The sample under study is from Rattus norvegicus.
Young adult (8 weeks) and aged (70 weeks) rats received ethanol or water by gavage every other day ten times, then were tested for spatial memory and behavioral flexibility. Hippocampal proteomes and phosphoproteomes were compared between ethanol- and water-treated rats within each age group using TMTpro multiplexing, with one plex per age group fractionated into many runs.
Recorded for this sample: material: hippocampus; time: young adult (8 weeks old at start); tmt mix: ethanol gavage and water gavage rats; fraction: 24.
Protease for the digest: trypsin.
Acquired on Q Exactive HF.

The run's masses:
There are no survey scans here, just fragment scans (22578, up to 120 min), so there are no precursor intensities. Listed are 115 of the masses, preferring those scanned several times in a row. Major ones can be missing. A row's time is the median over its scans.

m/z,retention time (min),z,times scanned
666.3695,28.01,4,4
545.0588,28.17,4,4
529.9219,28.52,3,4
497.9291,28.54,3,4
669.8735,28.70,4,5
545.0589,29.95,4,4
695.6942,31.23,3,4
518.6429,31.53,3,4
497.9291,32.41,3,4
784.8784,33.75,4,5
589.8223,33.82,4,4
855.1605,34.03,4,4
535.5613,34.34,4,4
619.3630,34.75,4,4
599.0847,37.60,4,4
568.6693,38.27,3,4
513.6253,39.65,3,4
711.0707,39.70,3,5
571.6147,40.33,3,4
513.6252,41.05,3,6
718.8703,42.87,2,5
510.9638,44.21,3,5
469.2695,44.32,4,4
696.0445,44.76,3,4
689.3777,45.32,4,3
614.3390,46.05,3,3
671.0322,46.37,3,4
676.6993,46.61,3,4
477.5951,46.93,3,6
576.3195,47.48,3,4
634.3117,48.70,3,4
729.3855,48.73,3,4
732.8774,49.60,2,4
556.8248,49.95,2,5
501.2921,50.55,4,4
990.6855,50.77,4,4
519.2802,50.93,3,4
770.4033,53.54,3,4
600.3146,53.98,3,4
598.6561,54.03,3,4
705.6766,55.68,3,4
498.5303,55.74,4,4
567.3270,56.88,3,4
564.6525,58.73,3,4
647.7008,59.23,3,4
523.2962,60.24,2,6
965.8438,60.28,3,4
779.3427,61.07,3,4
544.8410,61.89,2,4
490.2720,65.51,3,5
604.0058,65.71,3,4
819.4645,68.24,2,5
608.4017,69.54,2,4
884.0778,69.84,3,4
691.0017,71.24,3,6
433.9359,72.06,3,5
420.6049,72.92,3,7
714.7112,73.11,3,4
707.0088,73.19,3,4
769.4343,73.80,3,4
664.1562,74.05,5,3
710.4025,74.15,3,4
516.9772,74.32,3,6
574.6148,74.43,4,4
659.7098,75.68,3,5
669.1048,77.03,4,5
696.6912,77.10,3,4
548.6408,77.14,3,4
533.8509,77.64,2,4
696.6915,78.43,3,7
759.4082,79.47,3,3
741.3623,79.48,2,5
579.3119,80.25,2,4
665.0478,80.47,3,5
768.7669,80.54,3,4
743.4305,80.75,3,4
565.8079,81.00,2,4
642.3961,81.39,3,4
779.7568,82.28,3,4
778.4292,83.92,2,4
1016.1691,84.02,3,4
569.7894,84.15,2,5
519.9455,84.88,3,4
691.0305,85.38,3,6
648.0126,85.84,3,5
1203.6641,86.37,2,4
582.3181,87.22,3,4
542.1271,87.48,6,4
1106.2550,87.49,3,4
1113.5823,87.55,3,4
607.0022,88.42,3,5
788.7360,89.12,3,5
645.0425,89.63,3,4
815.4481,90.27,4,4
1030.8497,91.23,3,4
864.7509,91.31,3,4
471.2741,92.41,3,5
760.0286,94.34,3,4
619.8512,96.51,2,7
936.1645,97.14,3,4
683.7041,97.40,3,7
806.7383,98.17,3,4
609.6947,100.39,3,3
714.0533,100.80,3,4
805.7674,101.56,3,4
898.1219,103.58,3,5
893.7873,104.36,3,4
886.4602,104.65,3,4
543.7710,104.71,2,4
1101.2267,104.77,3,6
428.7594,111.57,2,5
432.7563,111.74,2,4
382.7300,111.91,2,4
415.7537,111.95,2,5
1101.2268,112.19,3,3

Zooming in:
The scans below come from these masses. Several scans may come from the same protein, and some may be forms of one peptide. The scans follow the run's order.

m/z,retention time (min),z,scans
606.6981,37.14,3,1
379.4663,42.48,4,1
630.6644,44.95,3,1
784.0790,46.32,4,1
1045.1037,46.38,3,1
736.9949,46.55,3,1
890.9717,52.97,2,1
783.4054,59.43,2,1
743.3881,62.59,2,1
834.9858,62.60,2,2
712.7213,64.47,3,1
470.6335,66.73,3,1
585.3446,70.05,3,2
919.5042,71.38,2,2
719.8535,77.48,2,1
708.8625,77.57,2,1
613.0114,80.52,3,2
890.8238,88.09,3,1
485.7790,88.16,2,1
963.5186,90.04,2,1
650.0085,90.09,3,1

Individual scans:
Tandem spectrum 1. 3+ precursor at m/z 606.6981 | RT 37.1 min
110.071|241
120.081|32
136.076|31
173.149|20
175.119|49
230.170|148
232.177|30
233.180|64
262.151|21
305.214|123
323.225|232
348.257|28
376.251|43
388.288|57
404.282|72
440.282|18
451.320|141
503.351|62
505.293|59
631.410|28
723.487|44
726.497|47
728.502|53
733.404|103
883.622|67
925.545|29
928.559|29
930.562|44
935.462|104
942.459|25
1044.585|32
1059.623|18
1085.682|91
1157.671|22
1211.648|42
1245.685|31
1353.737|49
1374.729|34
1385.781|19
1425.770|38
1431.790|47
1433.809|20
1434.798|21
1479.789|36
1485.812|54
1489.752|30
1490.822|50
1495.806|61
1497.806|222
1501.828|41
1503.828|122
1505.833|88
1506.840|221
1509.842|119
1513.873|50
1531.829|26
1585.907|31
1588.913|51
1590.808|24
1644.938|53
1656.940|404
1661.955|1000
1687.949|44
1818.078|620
Explained peaks:
* 451.320 = y1 +K(+304.21)
* 883.622 = y2 +K(+304.21)
* 1085.682 = y4 +SD
* 376.251 = b1 +(+304.21)-A
* 505.293 = b2 +E
* 733.404 = b4 +LN(+0.98)
* 935.462 = b6 +SD
* 348.257 = a1
* 1818.078 = precursor
* 305.214 = tag ion
Suggested sequence: (+304.21)-AELN(+0.98)SDK(+304.21)K(+304.21), 0.70

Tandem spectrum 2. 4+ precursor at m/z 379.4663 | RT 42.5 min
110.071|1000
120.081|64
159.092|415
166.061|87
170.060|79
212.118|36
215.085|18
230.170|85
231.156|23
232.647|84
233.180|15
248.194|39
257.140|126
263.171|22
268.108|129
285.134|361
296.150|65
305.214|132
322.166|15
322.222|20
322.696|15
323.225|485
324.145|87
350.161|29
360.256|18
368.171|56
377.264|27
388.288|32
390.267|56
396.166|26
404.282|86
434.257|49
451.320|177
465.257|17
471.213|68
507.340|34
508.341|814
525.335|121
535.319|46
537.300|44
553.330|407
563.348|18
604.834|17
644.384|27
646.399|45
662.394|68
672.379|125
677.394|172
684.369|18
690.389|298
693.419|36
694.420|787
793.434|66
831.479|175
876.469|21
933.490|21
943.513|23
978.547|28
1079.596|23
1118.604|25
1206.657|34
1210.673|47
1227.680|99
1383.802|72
Explained peaks:
* 451.320 = y1 +K(+304.21)
* 508.341 = y2 +G
* 694.420 = y3 +W
* 831.479 = y4 +H
* 978.547 = y5 +F
* 1079.596 = y6 +T
* 537.300 = b2 +(+304.21)-MT
* 684.369 = b3 +F
* 677.394 = y3-NH3
* 257.140 = int(FH-CO)
* 285.134 = int(FH)
* 296.150 = int(HW-CO)
* 324.145 = int(HW)
* 471.213 = int(FHW)
* 110.071 = immonium H
* 120.081 = immonium F
* 159.092 = immonium W
* 305.214 = tag ion
Suggested sequence: (+304.21)-MTFHWGK(+304.21), 0.99

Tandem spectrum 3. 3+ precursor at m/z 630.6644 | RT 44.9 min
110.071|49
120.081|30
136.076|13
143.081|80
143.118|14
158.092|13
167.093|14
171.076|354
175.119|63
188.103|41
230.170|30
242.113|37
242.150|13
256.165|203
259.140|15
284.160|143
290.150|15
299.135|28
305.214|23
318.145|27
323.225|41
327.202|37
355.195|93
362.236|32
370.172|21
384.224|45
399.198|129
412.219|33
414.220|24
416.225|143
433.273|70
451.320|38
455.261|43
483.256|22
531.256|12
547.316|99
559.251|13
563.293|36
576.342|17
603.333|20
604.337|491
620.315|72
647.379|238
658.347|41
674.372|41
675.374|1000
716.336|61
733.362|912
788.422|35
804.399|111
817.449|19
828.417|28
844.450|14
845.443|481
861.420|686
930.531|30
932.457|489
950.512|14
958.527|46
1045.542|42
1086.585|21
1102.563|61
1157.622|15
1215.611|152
Explained peaks:
* 175.119 = y1 +R
* 416.225 = y4 +P(+15.99)GA
* 563.293 = y5 +F
* 620.315 = y6 +G
* 733.362 = y7 +P(+15.99)
* 804.399 = y8 +A
* 861.420 = y9 +G
* 932.457 = y10 +A
* 1045.542 = y11 +I
* 1102.563 = y12 +G
* 1215.611 = y13 +P(+15.99)
* 362.236 = b1 +(+304.21)-G
* 433.273 = b2 +A
* 547.316 = b3 +N
* 604.337 = b4 +G
* 675.374 = b5 +A
* 788.422 = b6 +P(+15.99)
* 845.443 = b7 +G
* 958.527 = b8 +I
* 1086.585 = b10 +AG
* 1157.622 = b11 +A
* 158.092 = y1-NH3
* 399.198 = y4-NH3
* 716.336 = y7-NH3
* 658.347 = b5-NH3
* 828.417 = b7-NH3
* 576.342 = a4
* 647.379 = a5
* 817.449 = a7
* 930.531 = a8
* 143.081 = int(P(+15.99)G-CO)
* 171.076 = int(P(+15.99)G)
* 242.113 = int(GAP(+15.99))
* 242.150 = int(GIA)
* 284.160 = int(P(+15.99)GI)
* 299.135 = int(GAP(+15.99)G)
* 318.145 = int(P(+15.99)GF)
* 355.195 = int(AP(+15.99)GI)
* 412.219 = int(P(+15.99)GIAG)
* 483.256 = int(P(+15.99)GIAGA)
* 559.251 = int(P(+15.99)GFP(+15.99)GA)
* 120.081 = immonium F
* 305.214 = tag ion
Suggested sequence: (+304.21)-GANGAP(+15.99)GIAGAP(+15.99)GFP(+15.99)GAR, 0.75

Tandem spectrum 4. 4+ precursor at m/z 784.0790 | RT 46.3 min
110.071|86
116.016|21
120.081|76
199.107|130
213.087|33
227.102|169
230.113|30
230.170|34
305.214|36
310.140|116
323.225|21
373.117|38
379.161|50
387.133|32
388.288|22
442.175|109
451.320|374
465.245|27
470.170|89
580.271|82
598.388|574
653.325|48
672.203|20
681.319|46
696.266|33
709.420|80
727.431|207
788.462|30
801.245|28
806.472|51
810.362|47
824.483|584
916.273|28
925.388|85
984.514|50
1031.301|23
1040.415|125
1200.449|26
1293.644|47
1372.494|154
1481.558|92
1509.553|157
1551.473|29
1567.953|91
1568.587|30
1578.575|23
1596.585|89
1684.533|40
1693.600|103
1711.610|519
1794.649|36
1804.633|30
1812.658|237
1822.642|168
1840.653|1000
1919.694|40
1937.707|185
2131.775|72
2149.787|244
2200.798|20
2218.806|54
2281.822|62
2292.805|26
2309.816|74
Explained peaks:
* 451.320 = y1 +K(+304.21)
* 598.388 = y2 +F
* 727.431 = y3 +E
* 824.483 = y4 +P
* 984.514 = y5 +C(+57.02)
* 1293.644 = y8 +PPD
* 465.245 = b1 +(+304.21)-C(+57.02)
* 580.271 = b2 +D
* 681.319 = b3 +T
* 810.362 = b4 +E
* 925.388 = b5 +D
* 1040.415 = b6 +D
* 1200.449 = b7 +C(+57.02)
* 1372.494 = b9 +GD
* 1509.553 = b10 +H
* 1596.585 = b11 +S
* 1711.610 = b12 +D
* 1840.653 = b13 +E
* 1937.707 = b14 +P
* 2149.787 = b16 +PD
* 2309.816 = b17 +C(+57.02)
* 709.420 = y3-H2O
* 806.472 = y4-H2O
* 1578.575 = b11-H2O
* 1693.600 = b12-H2O
* 1822.642 = b13-H2O
* 1919.694 = b14-H2O
* 2131.775 = b16-H2O
* 653.325 = a3
* 1481.558 = a10
* 1568.587 = a11
* 1812.658 = a13
* 2281.822 = a17
* 199.107 = int(EP-CO)
* 213.087 = int(PD)
* 227.102 = int(EP)
* 310.140 = int(PPD)
* 373.117 = int(PDC(+57.02))
* 387.133 = int(C(+57.02)PE)
* 470.170 = int(PPDC(+57.02))
* 696.266 = int(PPDC(+57.02)PE)
* 110.071 = immonium H
* 120.081 = immonium F
* 305.214 = tag ion
Suggested sequence: (+304.21)-C(+57.02)DTEDDC(+57.02)GDHSDEPPDC(+57.02)PEFK(+304.21), 0.99

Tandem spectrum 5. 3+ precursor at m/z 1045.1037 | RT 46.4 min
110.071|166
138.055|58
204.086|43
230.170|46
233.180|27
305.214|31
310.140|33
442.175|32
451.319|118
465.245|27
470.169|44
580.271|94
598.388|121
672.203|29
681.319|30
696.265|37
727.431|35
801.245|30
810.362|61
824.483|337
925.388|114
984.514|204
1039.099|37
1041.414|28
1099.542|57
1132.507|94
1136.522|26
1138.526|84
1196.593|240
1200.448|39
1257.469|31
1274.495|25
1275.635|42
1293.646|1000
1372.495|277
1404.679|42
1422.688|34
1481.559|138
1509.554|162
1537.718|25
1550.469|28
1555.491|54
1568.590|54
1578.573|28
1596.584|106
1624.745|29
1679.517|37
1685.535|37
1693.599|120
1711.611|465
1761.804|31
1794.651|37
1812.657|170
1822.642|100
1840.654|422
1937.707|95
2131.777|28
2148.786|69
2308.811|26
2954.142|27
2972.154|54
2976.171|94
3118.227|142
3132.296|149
Same neutral mass as scan 4, at another charge and at about the same time. Recurring here: scan 4's b13, b14, y1, y2, y3, y4, y5 and y8.
Explained peaks:
* 451.319 = y1 +K(+304.21)
* 598.388 = y2 +F
* 727.431 = y3 +E
* 824.483 = y4 +P
* 984.514 = y5 +C(+57.02)
* 1099.542 = y6 +D
* 1196.593 = y7 +P
* 1293.646 = y8 +P
* 1422.688 = y9 +E
* 1537.718 = y10 +D
* 1624.745 = y11 +S
* 1761.804 = y12 +H
* 465.245 = b1 +(+304.21)-C(+57.02)
* 580.271 = b2 +D
* 681.319 = b3 +T
* 810.362 = b4 +E
* 925.388 = b5 +D
* 1200.448 = b7 +DC(+57.02)
* 1257.469 = b8 +G
* 1372.495 = b9 +D
* 1509.554 = b10 +H
* 1596.584 = b11 +S
* 1711.611 = b12 +D
* 1840.654 = b13 +E
* 1937.707 = b14 +P
* 1275.635 = y8-H2O
* 1404.679 = y9-H2O
* 1578.573 = b11-H2O
* 1693.599 = b12-H2O
* 1822.642 = b13-H2O
* 2131.777 = b16-H2O
* 1481.559 = a10
* 1568.590 = a11
* 1812.657 = a13
* 1039.099 = precursor-H2O³⁺
* 310.140 = int(PPD)
* 470.169 = int(PPDC(+57.02))
* 696.265 = int(PPDC(+57.02)PE)
* 110.071 = immonium H
* 305.214 = tag ion
Suggested sequence: (+304.21)-C(+57.02)DTEDDC(+57.02)GDHSDEPPDC(+57.02)PEFK(+304.21), 0.99

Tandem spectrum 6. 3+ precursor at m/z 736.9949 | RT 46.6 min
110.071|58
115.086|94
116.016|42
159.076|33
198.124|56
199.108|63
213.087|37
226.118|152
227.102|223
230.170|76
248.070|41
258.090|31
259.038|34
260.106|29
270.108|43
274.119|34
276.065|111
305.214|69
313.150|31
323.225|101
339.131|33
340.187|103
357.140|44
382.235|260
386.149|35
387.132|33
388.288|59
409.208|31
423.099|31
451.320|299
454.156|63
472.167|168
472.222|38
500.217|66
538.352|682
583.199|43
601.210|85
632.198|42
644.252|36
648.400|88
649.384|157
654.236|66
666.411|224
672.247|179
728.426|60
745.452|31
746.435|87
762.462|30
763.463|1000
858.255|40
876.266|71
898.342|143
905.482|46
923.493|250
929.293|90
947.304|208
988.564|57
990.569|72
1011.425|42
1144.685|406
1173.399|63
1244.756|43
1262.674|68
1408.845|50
Explained peaks:
* 451.320 = y1 +K(+304.21)
* 538.352 = y2 +S
* 666.411 = y3 +Q
* 763.463 = y4 +P
* 382.235 = y4²⁺
* 923.493 = y5 +C(+57.02)
* 1262.674 = y8 +PEI
* 276.065 = b2 +DC(+57.02)
* 632.198 = b6
* 876.266 = b8 +DE
* 947.304 = b9 +A
* 1173.399 = b11 +PE
* 648.400 = y3-H2O
* 649.384 = y3-NH3
* 745.452 = y4-H2O
* 746.435 = y4-NH3
* 905.482 = y5-H2O
* 858.255 = b8-H2O
* 929.293 = b9-H2O
* 248.070 = a2
* 198.124 = int(PQ-CO)
* 199.108 = int(PE-CO)
* 213.087 = int(PD)
* 226.118 = int(PQ)
* 227.102 = int(PE)
* 258.090 = int(C(+57.02)P)
* 270.108 = int(PDG)
* 274.119 = int(IC(+57.02))
* 313.150 = int(PQS)
* 340.187 = int(PEI)
* 357.140 = int(PDGS)
* 386.149 = int(C(+57.02)PQ)
* 472.167 = int(PDGSD)
* 500.217 = int(PEIC(+57.02))
* 601.210 = int(PDGSDE)
* 305.214 = tag ion
Suggested sequence: DC(+57.02)PDGSDEAPEIC(+57.02)PQSK(+304.21), 0.99

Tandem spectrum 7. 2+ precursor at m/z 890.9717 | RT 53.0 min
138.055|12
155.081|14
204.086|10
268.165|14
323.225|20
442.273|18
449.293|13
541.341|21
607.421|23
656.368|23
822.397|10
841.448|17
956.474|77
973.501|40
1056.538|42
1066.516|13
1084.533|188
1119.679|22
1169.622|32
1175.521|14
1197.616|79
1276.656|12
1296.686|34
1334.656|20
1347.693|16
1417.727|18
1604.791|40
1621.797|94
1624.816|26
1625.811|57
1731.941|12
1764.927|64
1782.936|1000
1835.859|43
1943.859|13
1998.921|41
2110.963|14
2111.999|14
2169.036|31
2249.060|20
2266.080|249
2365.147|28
Explained peaks: none
Suggested sequence: no reliable match

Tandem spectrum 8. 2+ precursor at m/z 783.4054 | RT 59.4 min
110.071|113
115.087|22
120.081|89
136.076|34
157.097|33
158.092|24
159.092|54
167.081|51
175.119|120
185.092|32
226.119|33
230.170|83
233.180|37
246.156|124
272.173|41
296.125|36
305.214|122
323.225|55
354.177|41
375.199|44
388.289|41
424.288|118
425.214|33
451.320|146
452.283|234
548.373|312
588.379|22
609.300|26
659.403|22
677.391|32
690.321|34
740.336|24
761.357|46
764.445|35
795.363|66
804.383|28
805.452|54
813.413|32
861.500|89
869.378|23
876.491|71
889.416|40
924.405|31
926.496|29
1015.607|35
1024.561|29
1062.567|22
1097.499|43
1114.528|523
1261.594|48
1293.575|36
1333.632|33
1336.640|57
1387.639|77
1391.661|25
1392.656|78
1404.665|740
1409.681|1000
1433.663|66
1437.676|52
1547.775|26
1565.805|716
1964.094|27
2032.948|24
Explained peaks:
* 175.119 = y1 +R
* 246.156 = y2 +A
* 375.199 = y3 +E
* 690.321 = y5 +WE
* 761.357 = y6 +A
* 889.416 = y7 +Q
* 1114.528 = y9 +PQ
* 452.283 = b1 +(+304.21)-F
* 677.391 = b3 +PQ
* 805.452 = b4 +Q
* 876.491 = b5 +A
* 1062.567 = b6 +W
* 158.092 = y1-NH3
* 1097.499 = y9-NH3
* 424.288 = a1
* 1565.805 = precursor
* 354.177 = int(PQQ)
* 425.214 = int(PQQA)
* 740.336 = int(PQQAWE)
* 120.081 = immonium F
* 159.092 = immonium W
* 305.214 = tag ion
Suggested sequence: (+304.21)-FPQQAWEEAR, 0.99

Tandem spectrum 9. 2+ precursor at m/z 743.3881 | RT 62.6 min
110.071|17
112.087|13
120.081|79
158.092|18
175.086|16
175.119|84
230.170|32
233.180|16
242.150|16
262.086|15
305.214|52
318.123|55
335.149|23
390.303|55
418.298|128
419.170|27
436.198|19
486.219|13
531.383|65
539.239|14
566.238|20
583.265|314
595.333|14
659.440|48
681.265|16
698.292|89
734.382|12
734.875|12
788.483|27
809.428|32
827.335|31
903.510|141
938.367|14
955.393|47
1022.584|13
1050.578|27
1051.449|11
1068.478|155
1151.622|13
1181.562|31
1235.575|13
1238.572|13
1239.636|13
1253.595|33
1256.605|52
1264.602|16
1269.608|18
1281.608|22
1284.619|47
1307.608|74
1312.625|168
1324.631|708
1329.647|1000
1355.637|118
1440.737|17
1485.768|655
Explained peaks:
* 175.119 = y1 +R
* 335.149 = y2 +C(+57.02)
* 436.198 = y3 +T
* 583.265 = y4 +F
* 698.292 = y5 +D
* 827.335 = y6 +E
* 955.393 = y7 +Q
* 1068.478 = y8 +L
* 418.298 = b1 +(+304.21)-I
* 531.383 = b2 +L
* 659.440 = b3 +Q
* 788.483 = b4 +E
* 903.510 = b5 +D
* 1050.578 = b6 +F
* 1151.622 = b7 +T
* 158.092 = y1-NH3
* 318.123 = y2-NH3
* 419.170 = y3-NH3
* 566.238 = y4-NH3
* 681.265 = y5-NH3
* 938.367 = y7-NH3
* 1051.449 = y8-NH3
* 390.303 = a1
* 1022.584 = a6
* 734.382 = precursor-H2O²⁺
* 734.875 = precursor-NH3²⁺
* 1485.768 = precursor
* 486.219 = int(LQED)
* 112.087 = immonium R-NH3
* 120.081 = immonium F
* 305.214 = tag ion
Suggested sequence: (+304.21)-ILQEDFTC(+57.02)R, 0.99

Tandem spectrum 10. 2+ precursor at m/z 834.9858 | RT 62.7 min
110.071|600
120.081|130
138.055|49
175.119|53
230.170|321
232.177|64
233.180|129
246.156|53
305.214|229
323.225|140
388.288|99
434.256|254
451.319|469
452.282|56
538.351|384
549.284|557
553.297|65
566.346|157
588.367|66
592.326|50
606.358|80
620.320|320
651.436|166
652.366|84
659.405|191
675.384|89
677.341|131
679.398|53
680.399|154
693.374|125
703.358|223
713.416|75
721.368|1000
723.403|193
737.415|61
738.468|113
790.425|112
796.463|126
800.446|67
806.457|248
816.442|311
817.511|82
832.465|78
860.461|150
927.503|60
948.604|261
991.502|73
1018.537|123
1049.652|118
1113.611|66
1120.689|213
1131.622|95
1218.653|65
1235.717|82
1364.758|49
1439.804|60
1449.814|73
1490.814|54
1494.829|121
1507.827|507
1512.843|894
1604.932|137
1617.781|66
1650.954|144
Explained peaks:
* 451.319 = y1 +K(+304.21)
* 538.351 = y2 +S
* 651.436 = y3 +L
* 738.468 = y4 +S
* 948.604 = y6 +LP
* 1049.652 = y7 +T
* 1120.689 = y8 +A
* 1235.717 = y9 +D
* 434.256 = b1 +(+304.21)-E
* 549.284 = b2 +D
* 620.320 = b3 +A
* 721.368 = b4 +T
* 1018.537 = b7 +LPS
* 1131.622 = b8 +L
* 1218.653 = b9 +S
* 817.511 = y5-H2O
* 703.358 = b4-H2O
* 816.442 = b5-H2O
* 1113.611 = b8-H2O
* 592.326 = a3
* 693.374 = a4
* 305.214 = tag ion
Suggested sequence: (+304.21)-EDATLPSLSK(+304.21), 0.99

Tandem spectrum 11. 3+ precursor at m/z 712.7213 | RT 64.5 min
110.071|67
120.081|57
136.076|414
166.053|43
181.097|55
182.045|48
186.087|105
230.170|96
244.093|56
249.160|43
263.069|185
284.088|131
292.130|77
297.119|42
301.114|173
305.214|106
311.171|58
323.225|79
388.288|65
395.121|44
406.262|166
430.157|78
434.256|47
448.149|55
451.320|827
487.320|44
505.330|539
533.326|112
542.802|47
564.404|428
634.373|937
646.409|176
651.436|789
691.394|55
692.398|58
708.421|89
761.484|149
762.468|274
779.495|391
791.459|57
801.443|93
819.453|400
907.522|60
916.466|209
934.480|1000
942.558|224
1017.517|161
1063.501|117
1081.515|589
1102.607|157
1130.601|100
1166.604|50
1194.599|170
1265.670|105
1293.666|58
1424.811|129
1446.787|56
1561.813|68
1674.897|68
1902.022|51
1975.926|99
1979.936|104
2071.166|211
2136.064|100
Explained peaks:
* 451.320 = y1 +K(+304.21)
* 564.404 = y2 +L
* 651.436 = y3 +S
* 779.495 = y4 +Q
* 942.558 = y5 +Y
* 406.262 = b1 +(+304.21)-T
* 505.330 = b2 +V
* 634.373 = b3 +E
* 691.394 = b4 +G
* 819.453 = b5 +Q
* 934.480 = b6 +D
* 1081.515 = b7 +M(+15.99)
* 1194.599 = b8 +L
* 761.484 = y4-H2O
* 762.468 = y4-NH3
* 487.320 = b2-H2O
* 801.443 = b5-H2O
* 916.466 = b6-H2O
* 1017.517 = b7-CH4SO
* 1063.501 = b7-H2O
* 1130.601 = b8-CH4SO
* 1293.666 = b9-CH4SO
* 791.459 = a5
* 1166.604 = a8
* 186.087 = int(GQ)
* 244.093 = int(QD)
* 263.069 = int(DM(+15.99))
* 292.130 = int(YQ)
* 301.114 = int(GQD)
* 430.157 = int(EGQD)
* 448.149 = int(GQDM(+15.99))
* 136.076 = immonium Y
* 305.214 = tag ion
Suggested sequence: (+304.21)-TVEGQDM(+15.99)LYQSLK(+304.21), 0.99

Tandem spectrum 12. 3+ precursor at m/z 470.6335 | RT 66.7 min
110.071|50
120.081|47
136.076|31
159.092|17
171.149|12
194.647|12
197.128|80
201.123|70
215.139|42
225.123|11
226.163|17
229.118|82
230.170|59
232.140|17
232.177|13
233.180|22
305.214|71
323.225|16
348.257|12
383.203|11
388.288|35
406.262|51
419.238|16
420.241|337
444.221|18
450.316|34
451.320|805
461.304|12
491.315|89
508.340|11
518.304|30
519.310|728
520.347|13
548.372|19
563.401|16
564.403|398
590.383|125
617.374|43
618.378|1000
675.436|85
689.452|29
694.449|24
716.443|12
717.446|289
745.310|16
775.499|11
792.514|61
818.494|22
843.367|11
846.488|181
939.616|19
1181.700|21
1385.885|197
Explained peaks:
* 451.320 = y1 +K(+304.21)
* 226.163 = y1²⁺
* 564.403 = y2 +L
* 792.514 = y4 +VE
* 420.241 = b1 +(+304.21)-D
* 519.310 = b2 +V
* 618.378 = b3 +V
* 717.446 = b4 +V
* 846.488 = b5 +E
* 675.436 = y3-H2O
* 491.315 = a2
* 590.383 = a3
* 689.452 = a4
* 818.494 = a5
* 201.123 = int(VE-CO)
* 229.118 = int(VE)
* 305.214 = tag ion
Suggested sequence: (+304.21)-DVVVELK(+304.21), 0.99

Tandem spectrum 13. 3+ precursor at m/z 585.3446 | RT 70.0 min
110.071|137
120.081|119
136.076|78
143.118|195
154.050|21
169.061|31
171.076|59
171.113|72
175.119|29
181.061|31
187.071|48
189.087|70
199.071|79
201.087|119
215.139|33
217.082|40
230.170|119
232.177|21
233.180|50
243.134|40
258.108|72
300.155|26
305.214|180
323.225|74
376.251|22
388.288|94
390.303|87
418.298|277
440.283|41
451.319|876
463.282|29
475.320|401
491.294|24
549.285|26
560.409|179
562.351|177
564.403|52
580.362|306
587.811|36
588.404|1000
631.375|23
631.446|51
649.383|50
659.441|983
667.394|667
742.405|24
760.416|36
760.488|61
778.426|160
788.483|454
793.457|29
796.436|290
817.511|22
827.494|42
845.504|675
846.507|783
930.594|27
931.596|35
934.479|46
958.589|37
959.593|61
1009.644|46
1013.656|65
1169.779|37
Explained peaks:
* 451.319 = y1 +K(+304.21)
* 580.362 = y2 +E
* 667.394 = y3 +S
* 796.436 = y4 +E
* 418.298 = b1 +(+304.21)-I
* 475.320 = b2 +G
* 588.404 = b3 +L
* 659.441 = b4 +A
* 788.483 = b5 +E
* 845.504 = b6 +G
* 958.589 = b7 +L
* 562.351 = y2-H2O
* 649.383 = y3-H2O
* 778.426 = y4-H2O
* 827.494 = b6-H2O
* 390.303 = a1
* 560.409 = a3
* 631.446 = a4
* 760.488 = a5
* 817.511 = a6
* 930.594 = a7
* 143.118 = int(GL-CO)
* 169.061 = int(EG-H2O)
* 171.113 = int(GL)
* 187.071 = int(EG)
* 189.087 = int(ES-CO)
* 199.071 = int(ES-H2O)
* 201.087 = int(AE)
* 215.139 = int(LE-CO)
* 217.082 = int(ES)
* 243.134 = int(LE)
* 258.108 = int(AEG)
* 300.155 = int(EGL)
* 305.214 = tag ion
Suggested sequence: (+304.21)-IGLAEGLESEK(+304.21), 0.99

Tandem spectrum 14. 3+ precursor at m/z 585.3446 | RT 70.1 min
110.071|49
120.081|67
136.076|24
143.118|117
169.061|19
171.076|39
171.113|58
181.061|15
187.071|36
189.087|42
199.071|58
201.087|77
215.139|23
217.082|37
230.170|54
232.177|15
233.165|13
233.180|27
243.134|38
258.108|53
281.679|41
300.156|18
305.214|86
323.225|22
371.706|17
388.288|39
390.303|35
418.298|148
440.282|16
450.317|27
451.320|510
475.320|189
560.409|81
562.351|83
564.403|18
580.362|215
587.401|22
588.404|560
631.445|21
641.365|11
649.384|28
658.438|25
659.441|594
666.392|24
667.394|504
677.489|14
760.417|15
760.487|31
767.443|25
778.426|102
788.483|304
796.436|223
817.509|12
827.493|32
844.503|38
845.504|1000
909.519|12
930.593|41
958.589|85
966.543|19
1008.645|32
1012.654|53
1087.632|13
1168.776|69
The same precursor as scan 13 and at about the same time. Shared peaks include that scan's b4, b5, b6, b7, y1, y2, y3 and y4.
Explained peaks:
* 451.320 = y1 +K(+304.21)
* 580.362 = y2 +E
* 667.394 = y3 +S
* 796.436 = y4 +E
* 909.519 = y5 +L
* 966.543 = y6 +G
* 418.298 = b1 +(+304.21)-I
* 475.320 = b2 +G
* 588.404 = b3 +L
* 659.441 = b4 +A
* 788.483 = b5 +E
* 845.504 = b6 +G
* 958.589 = b7 +L
* 1087.632 = b8 +E
* 562.351 = y2-H2O
* 281.679 = y2-H2O²⁺
* 649.384 = y3-H2O
* 778.426 = y4-H2O
* 827.493 = b6-H2O
* 390.303 = a1
* 560.409 = a3
* 631.445 = a4
* 760.487 = a5
* 817.509 = a6
* 930.593 = a7
* 143.118 = int(GL-CO)
* 169.061 = int(EG-H2O)
* 171.113 = int(GL)
* 187.071 = int(EG)
* 189.087 = int(ES-CO)
* 199.071 = int(ES-H2O)
* 201.087 = int(AE)
* 215.139 = int(LE-CO)
* 217.082 = int(ES)
* 243.134 = int(LE)
* 258.108 = int(AEG)
* 300.156 = int(EGL)
* 305.214 = tag ion
Suggested sequence: (+304.21)-IGLAEGLESEK(+304.21), 0.99

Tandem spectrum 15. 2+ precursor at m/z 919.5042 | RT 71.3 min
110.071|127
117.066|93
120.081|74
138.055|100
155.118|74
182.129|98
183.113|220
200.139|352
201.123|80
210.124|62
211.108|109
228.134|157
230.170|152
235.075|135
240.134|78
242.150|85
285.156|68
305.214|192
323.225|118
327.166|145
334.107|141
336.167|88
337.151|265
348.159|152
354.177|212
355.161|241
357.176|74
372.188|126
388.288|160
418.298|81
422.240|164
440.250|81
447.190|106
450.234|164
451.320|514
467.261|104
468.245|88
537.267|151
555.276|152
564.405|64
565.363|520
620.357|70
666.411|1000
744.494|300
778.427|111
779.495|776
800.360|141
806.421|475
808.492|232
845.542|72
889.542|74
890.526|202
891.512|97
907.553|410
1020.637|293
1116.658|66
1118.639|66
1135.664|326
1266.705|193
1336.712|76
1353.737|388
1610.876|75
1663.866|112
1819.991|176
Explained peaks:
* 451.320 = y1 +K(+304.21)
* 565.363 = y2 +N
* 666.411 = y3 +T
* 779.495 = y4 +L
* 907.553 = y5 +Q
* 1020.637 = y6 +L
* 1135.664 = y7 +D
* 1266.705 = y8 +M
* 1353.737 = y9 +S
* 1610.876 = y12 +GSI
* 228.134 = b2 +QV
* 285.156 = b3 +G
* 372.188 = b4 +S
* 889.542 = y5-H2O
* 890.526 = y5-NH3
* 1118.639 = y7-NH3
* 1336.712 = y9-NH3
* 210.124 = b2-H2O
* 211.108 = b2-NH3
* 354.177 = b4-H2O
* 355.161 = b4-NH3
* 467.261 = b5-H2O
* 468.245 = b5-NH3
* 555.276 = b6-NH3
* 800.360 = b8-H2O
* 200.139 = a2
* 183.113 = int(SI-H2O)
* 201.123 = int(SI)
* 242.150 = int(LQ)
* 334.107 = int(SMD)
* 357.176 = int(DLQ)
* 447.190 = int(ISMD)
* 305.214 = tag ion
Suggested sequence: QVGSISMDLQLTNK(+304.21), 0.99

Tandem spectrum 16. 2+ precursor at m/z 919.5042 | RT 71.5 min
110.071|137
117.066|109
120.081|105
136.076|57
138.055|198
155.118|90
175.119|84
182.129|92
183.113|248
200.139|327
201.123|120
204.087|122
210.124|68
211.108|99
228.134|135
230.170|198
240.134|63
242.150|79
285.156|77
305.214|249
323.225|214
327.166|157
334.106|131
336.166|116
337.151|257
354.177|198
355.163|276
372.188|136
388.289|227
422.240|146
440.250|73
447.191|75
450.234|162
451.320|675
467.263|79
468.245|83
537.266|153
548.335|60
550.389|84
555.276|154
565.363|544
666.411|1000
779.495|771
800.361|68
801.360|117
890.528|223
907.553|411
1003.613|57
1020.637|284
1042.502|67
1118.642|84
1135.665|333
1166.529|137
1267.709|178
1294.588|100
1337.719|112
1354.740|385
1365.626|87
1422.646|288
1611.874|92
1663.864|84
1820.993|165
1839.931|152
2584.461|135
Same precursor as scan 15 and at about the same time. The peaks in common include that scan's b4, y1, y2, y3, y4, y5, y6 and y7.
Explained peaks:
* 451.320 = y1 +K(+304.21)
* 565.363 = y2 +N
* 666.411 = y3 +T
* 779.495 = y4 +L
* 907.553 = y5 +Q
* 1020.637 = y6 +L
* 1135.665 = y7 +D
* 228.134 = b2 +QV
* 285.156 = b3 +G
* 372.188 = b4 +S
* 548.335 = y2-NH3
* 890.528 = y5-NH3
* 1003.613 = y6-NH3
* 1118.642 = y7-NH3
* 210.124 = b2-H2O
* 211.108 = b2-NH3
* 354.177 = b4-H2O
* 355.163 = b4-NH3
* 467.263 = b5-H2O
* 468.245 = b5-NH3
* 555.276 = b6-NH3
* 800.361 = b8-H2O
* 200.139 = a2
* 183.113 = int(SI-H2O)
* 201.123 = int(SI)
* 242.150 = int(LQ)
* 334.106 = int(SMD)
* 447.191 = int(ISMD)
* 305.214 = tag ion
Suggested sequence: QVGSISMDLQLTNK(+304.21), 0.99

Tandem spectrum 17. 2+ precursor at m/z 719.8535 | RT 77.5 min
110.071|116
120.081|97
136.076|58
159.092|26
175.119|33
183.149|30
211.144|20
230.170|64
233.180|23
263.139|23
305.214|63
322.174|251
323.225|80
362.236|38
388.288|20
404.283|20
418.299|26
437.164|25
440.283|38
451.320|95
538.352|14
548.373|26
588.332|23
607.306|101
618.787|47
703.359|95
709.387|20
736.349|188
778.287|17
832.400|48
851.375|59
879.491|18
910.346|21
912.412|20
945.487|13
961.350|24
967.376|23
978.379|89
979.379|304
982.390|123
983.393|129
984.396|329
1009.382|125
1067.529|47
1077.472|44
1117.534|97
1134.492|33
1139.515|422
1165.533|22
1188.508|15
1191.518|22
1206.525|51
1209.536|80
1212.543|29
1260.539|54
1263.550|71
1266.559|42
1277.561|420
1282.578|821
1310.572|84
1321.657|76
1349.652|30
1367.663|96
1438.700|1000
Explained peaks:
* 607.306 = y6
* 736.349 = y7 +E
* 851.375 = y8 +D
* 1077.472 = y10 +PE
* 362.236 = b1 +(+304.21)-G
* 588.332 = b3 +PE
* 703.359 = b4 +D
* 832.400 = b5 +E
* 945.487 = b6 +I
* 1139.515 = b8 +GD(+21.98)
* 1349.652 = b10 +PL
* 1321.657 = a10
* 1438.700 = precursor
* 305.214 = tag ion
Suggested sequence: (+304.21)-GPEDEIGDPLA + a sodium ion in place of a proton (+21.982 Da) (site open), 0.90

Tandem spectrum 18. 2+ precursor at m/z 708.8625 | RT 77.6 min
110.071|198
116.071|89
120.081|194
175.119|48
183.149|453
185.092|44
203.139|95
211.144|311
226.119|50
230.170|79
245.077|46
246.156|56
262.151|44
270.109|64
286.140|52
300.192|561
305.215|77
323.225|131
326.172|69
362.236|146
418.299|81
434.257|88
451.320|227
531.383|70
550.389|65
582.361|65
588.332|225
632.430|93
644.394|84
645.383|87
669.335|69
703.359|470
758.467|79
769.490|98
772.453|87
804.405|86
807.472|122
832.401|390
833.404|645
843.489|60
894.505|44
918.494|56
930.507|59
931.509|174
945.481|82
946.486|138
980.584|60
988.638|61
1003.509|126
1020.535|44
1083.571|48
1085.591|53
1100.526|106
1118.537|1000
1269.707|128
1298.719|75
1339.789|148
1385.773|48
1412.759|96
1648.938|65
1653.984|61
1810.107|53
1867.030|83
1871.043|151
Relative to scan 17, the neutral mass is about 21.98 Da lighter. The peaks in common include that scan's b1, b3, b4, b5 and b6.
Explained peaks:
* 203.139 = y2 +LA
* 300.192 = y3 +P
* 362.236 = b1 +(+304.21)-G
* 588.332 = b3 +PE
* 703.359 = b4 +D
* 832.401 = b5 +E
* 945.481 = b6 +I
* 804.405 = a5
* 270.109 = int(GDP)
* 286.140 = int(IGD)
* 326.172 = int(DPL)
* 305.215 = tag ion
Suggested sequence: (+304.21)-GPEDEIGDPLA, 0.99

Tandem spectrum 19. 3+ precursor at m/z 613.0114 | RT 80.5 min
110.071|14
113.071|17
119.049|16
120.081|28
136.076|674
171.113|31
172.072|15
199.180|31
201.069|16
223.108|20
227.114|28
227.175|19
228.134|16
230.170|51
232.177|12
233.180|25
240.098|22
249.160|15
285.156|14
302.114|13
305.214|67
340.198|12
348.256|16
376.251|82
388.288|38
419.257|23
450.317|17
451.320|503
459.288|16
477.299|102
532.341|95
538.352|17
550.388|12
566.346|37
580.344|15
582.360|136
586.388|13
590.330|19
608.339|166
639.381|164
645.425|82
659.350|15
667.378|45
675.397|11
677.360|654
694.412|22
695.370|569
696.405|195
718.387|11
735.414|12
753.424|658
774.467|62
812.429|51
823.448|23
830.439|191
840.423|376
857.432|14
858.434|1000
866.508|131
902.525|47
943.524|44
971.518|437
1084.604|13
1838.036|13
Explained peaks:
* 451.320 = y1 +K(+304.21)
* 582.360 = y2 +M
* 639.381 = y3 +G
* 696.405 = y4 +G
* 753.424 = y5 +G
* 866.508 = y6 +L
* 376.251 = b1 +(+304.21)-A
* 477.299 = b2 +T
* 608.339 = b3 +M
* 695.370 = b4 +S
* 858.434 = b5 +Y
* 971.518 = b6 +L
* 1084.604 = b7 +L
* 459.288 = b2-H2O
* 590.330 = b3-H2O
* 677.360 = b4-H2O
* 840.423 = b5-H2O
* 348.256 = a1
* 580.344 = a3
* 667.378 = a4
* 830.439 = a5
* 943.524 = a6
* 171.113 = int(LG)
* 172.072 = int(GGG)
* 199.180 = int(LL-CO)
* 227.175 = int(LL)
* 228.134 = int(LGG)
* 285.156 = int(LGGG)
* 136.076 = immonium Y
* 305.214 = tag ion
Suggested sequence: (+304.21)-ATMSYLLGGGMK(+304.21), 0.99

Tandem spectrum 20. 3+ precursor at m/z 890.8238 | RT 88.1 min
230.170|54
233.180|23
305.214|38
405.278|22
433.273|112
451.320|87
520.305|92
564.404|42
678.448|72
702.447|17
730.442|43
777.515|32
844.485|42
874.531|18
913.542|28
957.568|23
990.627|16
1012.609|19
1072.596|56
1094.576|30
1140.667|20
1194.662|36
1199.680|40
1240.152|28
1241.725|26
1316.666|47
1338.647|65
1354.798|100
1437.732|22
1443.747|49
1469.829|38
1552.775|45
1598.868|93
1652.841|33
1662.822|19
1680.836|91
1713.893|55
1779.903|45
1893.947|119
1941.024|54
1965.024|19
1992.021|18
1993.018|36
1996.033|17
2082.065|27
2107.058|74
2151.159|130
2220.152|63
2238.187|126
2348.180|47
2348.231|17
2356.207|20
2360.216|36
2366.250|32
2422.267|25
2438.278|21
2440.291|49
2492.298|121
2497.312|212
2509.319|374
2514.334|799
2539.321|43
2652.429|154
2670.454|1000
Explained peaks: none
Suggested sequence: unidentified

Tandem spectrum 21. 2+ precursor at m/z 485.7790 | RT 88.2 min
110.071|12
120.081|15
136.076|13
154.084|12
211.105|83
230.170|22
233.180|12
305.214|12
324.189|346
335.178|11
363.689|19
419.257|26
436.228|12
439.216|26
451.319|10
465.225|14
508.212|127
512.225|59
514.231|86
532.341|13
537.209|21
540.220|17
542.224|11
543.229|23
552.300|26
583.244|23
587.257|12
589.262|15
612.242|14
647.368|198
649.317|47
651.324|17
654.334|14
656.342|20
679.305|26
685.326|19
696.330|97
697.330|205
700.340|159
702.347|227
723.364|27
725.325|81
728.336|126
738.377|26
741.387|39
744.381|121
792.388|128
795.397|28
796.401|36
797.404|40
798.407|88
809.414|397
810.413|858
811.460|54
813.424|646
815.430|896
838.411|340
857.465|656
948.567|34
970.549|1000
Explained peaks: none
Suggested sequence: unidentified

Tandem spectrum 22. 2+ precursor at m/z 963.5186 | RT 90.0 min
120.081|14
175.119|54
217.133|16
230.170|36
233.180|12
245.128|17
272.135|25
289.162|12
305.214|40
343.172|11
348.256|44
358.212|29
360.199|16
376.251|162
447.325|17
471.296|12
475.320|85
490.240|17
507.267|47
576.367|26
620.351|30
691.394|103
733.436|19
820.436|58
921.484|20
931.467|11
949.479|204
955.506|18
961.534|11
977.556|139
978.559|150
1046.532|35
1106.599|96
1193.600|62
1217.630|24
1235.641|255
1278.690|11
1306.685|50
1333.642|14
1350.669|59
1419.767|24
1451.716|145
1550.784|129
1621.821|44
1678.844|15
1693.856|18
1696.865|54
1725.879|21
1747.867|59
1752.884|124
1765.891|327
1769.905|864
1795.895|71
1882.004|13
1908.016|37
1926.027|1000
Explained peaks:
* 175.119 = y1 +R
* 289.162 = y2 +N
* 360.199 = y3 +A
* 507.267 = y4 +F
* 620.351 = y5 +I
* 733.436 = y6 +L
* 977.556 = y8 +PF
* 1106.599 = y9 +E
* 1235.641 = y10 +E
* 1350.669 = y11 +D
* 1451.716 = y12 +T
* 1550.784 = y13 +V
* 376.251 = b1 +(+304.21)-A
* 475.320 = b2 +V
* 576.367 = b3 +T
* 691.394 = b4 +D
* 820.436 = b5 +E
* 949.479 = b6 +E
* 1046.532 = b7 +P
* 1193.600 = b8 +F
* 1306.685 = b9 +L
* 1419.767 = b10 +I
* 272.135 = y2-NH3
* 343.172 = y3-NH3
* 490.240 = y4-NH3
* 1217.630 = y10-H2O
* 1333.642 = y11-NH3
* 931.467 = b6-H2O
* 348.256 = a1
* 447.325 = a2
* 921.484 = a6
* 1278.690 = a9
* 1926.027 = precursor
* 358.212 = int(PFL)
* 471.296 = int(PFLI)
* 120.081 = immonium F
* 305.214 = tag ion
* 978.559 = y8 13C
Suggested sequence: (+304.21)-AVTDEEPFLIFANR, 0.99

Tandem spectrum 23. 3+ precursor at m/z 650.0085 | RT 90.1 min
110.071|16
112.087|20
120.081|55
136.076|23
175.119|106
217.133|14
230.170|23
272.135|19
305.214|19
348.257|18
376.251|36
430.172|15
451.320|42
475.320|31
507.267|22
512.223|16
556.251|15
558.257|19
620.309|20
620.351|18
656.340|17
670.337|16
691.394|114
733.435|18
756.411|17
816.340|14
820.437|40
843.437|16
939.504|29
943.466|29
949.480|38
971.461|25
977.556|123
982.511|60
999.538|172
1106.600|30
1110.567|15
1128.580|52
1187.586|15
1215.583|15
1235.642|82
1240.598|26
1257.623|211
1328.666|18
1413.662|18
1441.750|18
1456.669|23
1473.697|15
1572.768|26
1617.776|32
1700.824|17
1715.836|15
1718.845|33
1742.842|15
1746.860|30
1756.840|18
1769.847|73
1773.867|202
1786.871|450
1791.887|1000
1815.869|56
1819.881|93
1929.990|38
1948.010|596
Compared with scan 22, the neutral mass is about 21.98 Da heavier. Recurring here: scan 22's b2, b4, b5, y1, y4, y5, y6 and y8. Shifted by that mass: that scan's b6 to 971.461, b8 to 1215.583, b9 to 1328.666, b10 to 1441.750, y9 to 1128.580.
Explained peaks:
* 175.119 = y1 +R
* 507.267 = y4 +FAN
* 620.351 = y5 +I
* 733.435 = y6 +L
* 977.556 = y8 +PF
* 1128.580 = y9 +E(+21.98)
* 1257.623 = y10 +E
* 1473.697 = y12 +TD
* 1572.768 = y13 +V
* 376.251 = b1 +(+304.21)-A
* 475.320 = b2 +V
* 691.394 = b4 +TD
* 820.437 = b5 +E
* 971.461 = b6 +E(+21.98)
* 1215.583 = b8 +PF
* 1328.666 = b9 +L
* 1441.750 = b10 +I
* 272.135 = y2-NH3
* 1110.567 = y9-H2O
* 1240.598 = y10-NH3
* 620.309 = y10-H2O²⁺
* 1456.669 = y12-NH3
* 348.257 = a1
* 943.466 = a6
* 1187.586 = a8
* 1948.010 = precursor
* 112.087 = immonium R-NH3
* 120.081 = immonium F
* 305.214 = tag ion
Suggested sequence: (+304.21)-AVTDEEPFLIFANR and a sodium ion in place of a proton (+21.982 Da), position not fixed by the fragments, 0.90

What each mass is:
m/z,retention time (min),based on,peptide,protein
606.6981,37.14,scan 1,(+304.21)-AELN(+0.98)SDK(+304.21)K(+304.21) (uncertain),"Ap1b1, if the peptide is right"
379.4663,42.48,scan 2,(+304.21)-MTFHWGK(+304.21),Ptprz1
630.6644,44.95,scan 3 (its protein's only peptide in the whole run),(+304.21)-GANGAP(+15.99)GIAGAP(+15.99)GFP(+15.99)GAR (uncertain),"Col1a1, if the peptide is right (rests on one peptide)"
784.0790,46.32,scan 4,(+304.21)-C(+57.02)DTEDDC(+57.02)GDHSDEPPDC(+57.02)PEFK(+304.21),Lrp1
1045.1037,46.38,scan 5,(+304.21)-C(+57.02)DTEDDC(+57.02)GDHSDEPPDC(+57.02)PEFK(+304.21),Lrp1
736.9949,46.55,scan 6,DC(+57.02)PDGSDEAPEIC(+57.02)PQSK(+304.21),Lrp1
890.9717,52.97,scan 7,unknown,-
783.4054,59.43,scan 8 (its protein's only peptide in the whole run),(+304.21)-FPQQAWEEAR,Scaper (rests on one peptide)
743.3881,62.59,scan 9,(+304.21)-ILQEDFTC(+57.02)R,Lrp1
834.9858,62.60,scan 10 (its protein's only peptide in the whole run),(+304.21)-EDATLPSLSK(+304.21),Arhgap35 (rests on one peptide)
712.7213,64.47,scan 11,(+304.21)-TVEGQDM(+15.99)LYQSLK(+304.21),Ap1b1
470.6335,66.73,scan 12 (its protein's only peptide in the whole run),(+304.21)-DVVVELK(+304.21),Lsm2 (rests on one peptide)
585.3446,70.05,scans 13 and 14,(+304.21)-IGLAEGLESEK(+304.21),Ptprz1
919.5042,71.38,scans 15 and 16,QVGSISMDLQLTNK(+304.21),Ap1b1
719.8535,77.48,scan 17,"(+304.21)-GPEDEIGDPLA and a sodium ion in place of a proton (+21.982 Da), position not fixed by the fragments",Lrp1
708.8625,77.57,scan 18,(+304.21)-GPEDEIGDPLA,Lrp1
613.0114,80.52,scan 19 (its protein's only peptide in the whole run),(+304.21)-ATMSYLLGGGMK(+304.21),Ttc19 (rests on one peptide)
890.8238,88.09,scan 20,unknown,-
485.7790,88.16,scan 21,unknown,-
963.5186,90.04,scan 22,(+304.21)-AVTDEEPFLIFANR,Lrp1
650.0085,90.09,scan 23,"(+304.21)-AVTDEEPFLIFANR, carrying a sodium ion in place of a proton (+21.982 Da) at an undetermined site",Lrp1

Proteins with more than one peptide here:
- Scans 2, 13 and 14: 2 peptides of Receptor-type tyrosine-protein phosphatase zeta (Ptprz1, Q62656). These scans cover residues 126-132 and 1626-1636 of its 2316 residues.
- Scans 4, 5, 6, 9, 17, 18, 22 and 23: 5 peptides of Prolow-density lipoprotein receptor-related protein 1 (Lrp1, G3V928). These scans cover residues 53-69, 2511-2519, 3024-3037, 3354-3374 and 4535-4545 of its 4545 residues.
- Scans 11, 15 and 16: 2 peptides of AP-1 complex subunit beta-1 (Ap1b1, P52303). These scans cover residues 744-757 and 892-904 of its 949 residues. Scan 1 may belong here too.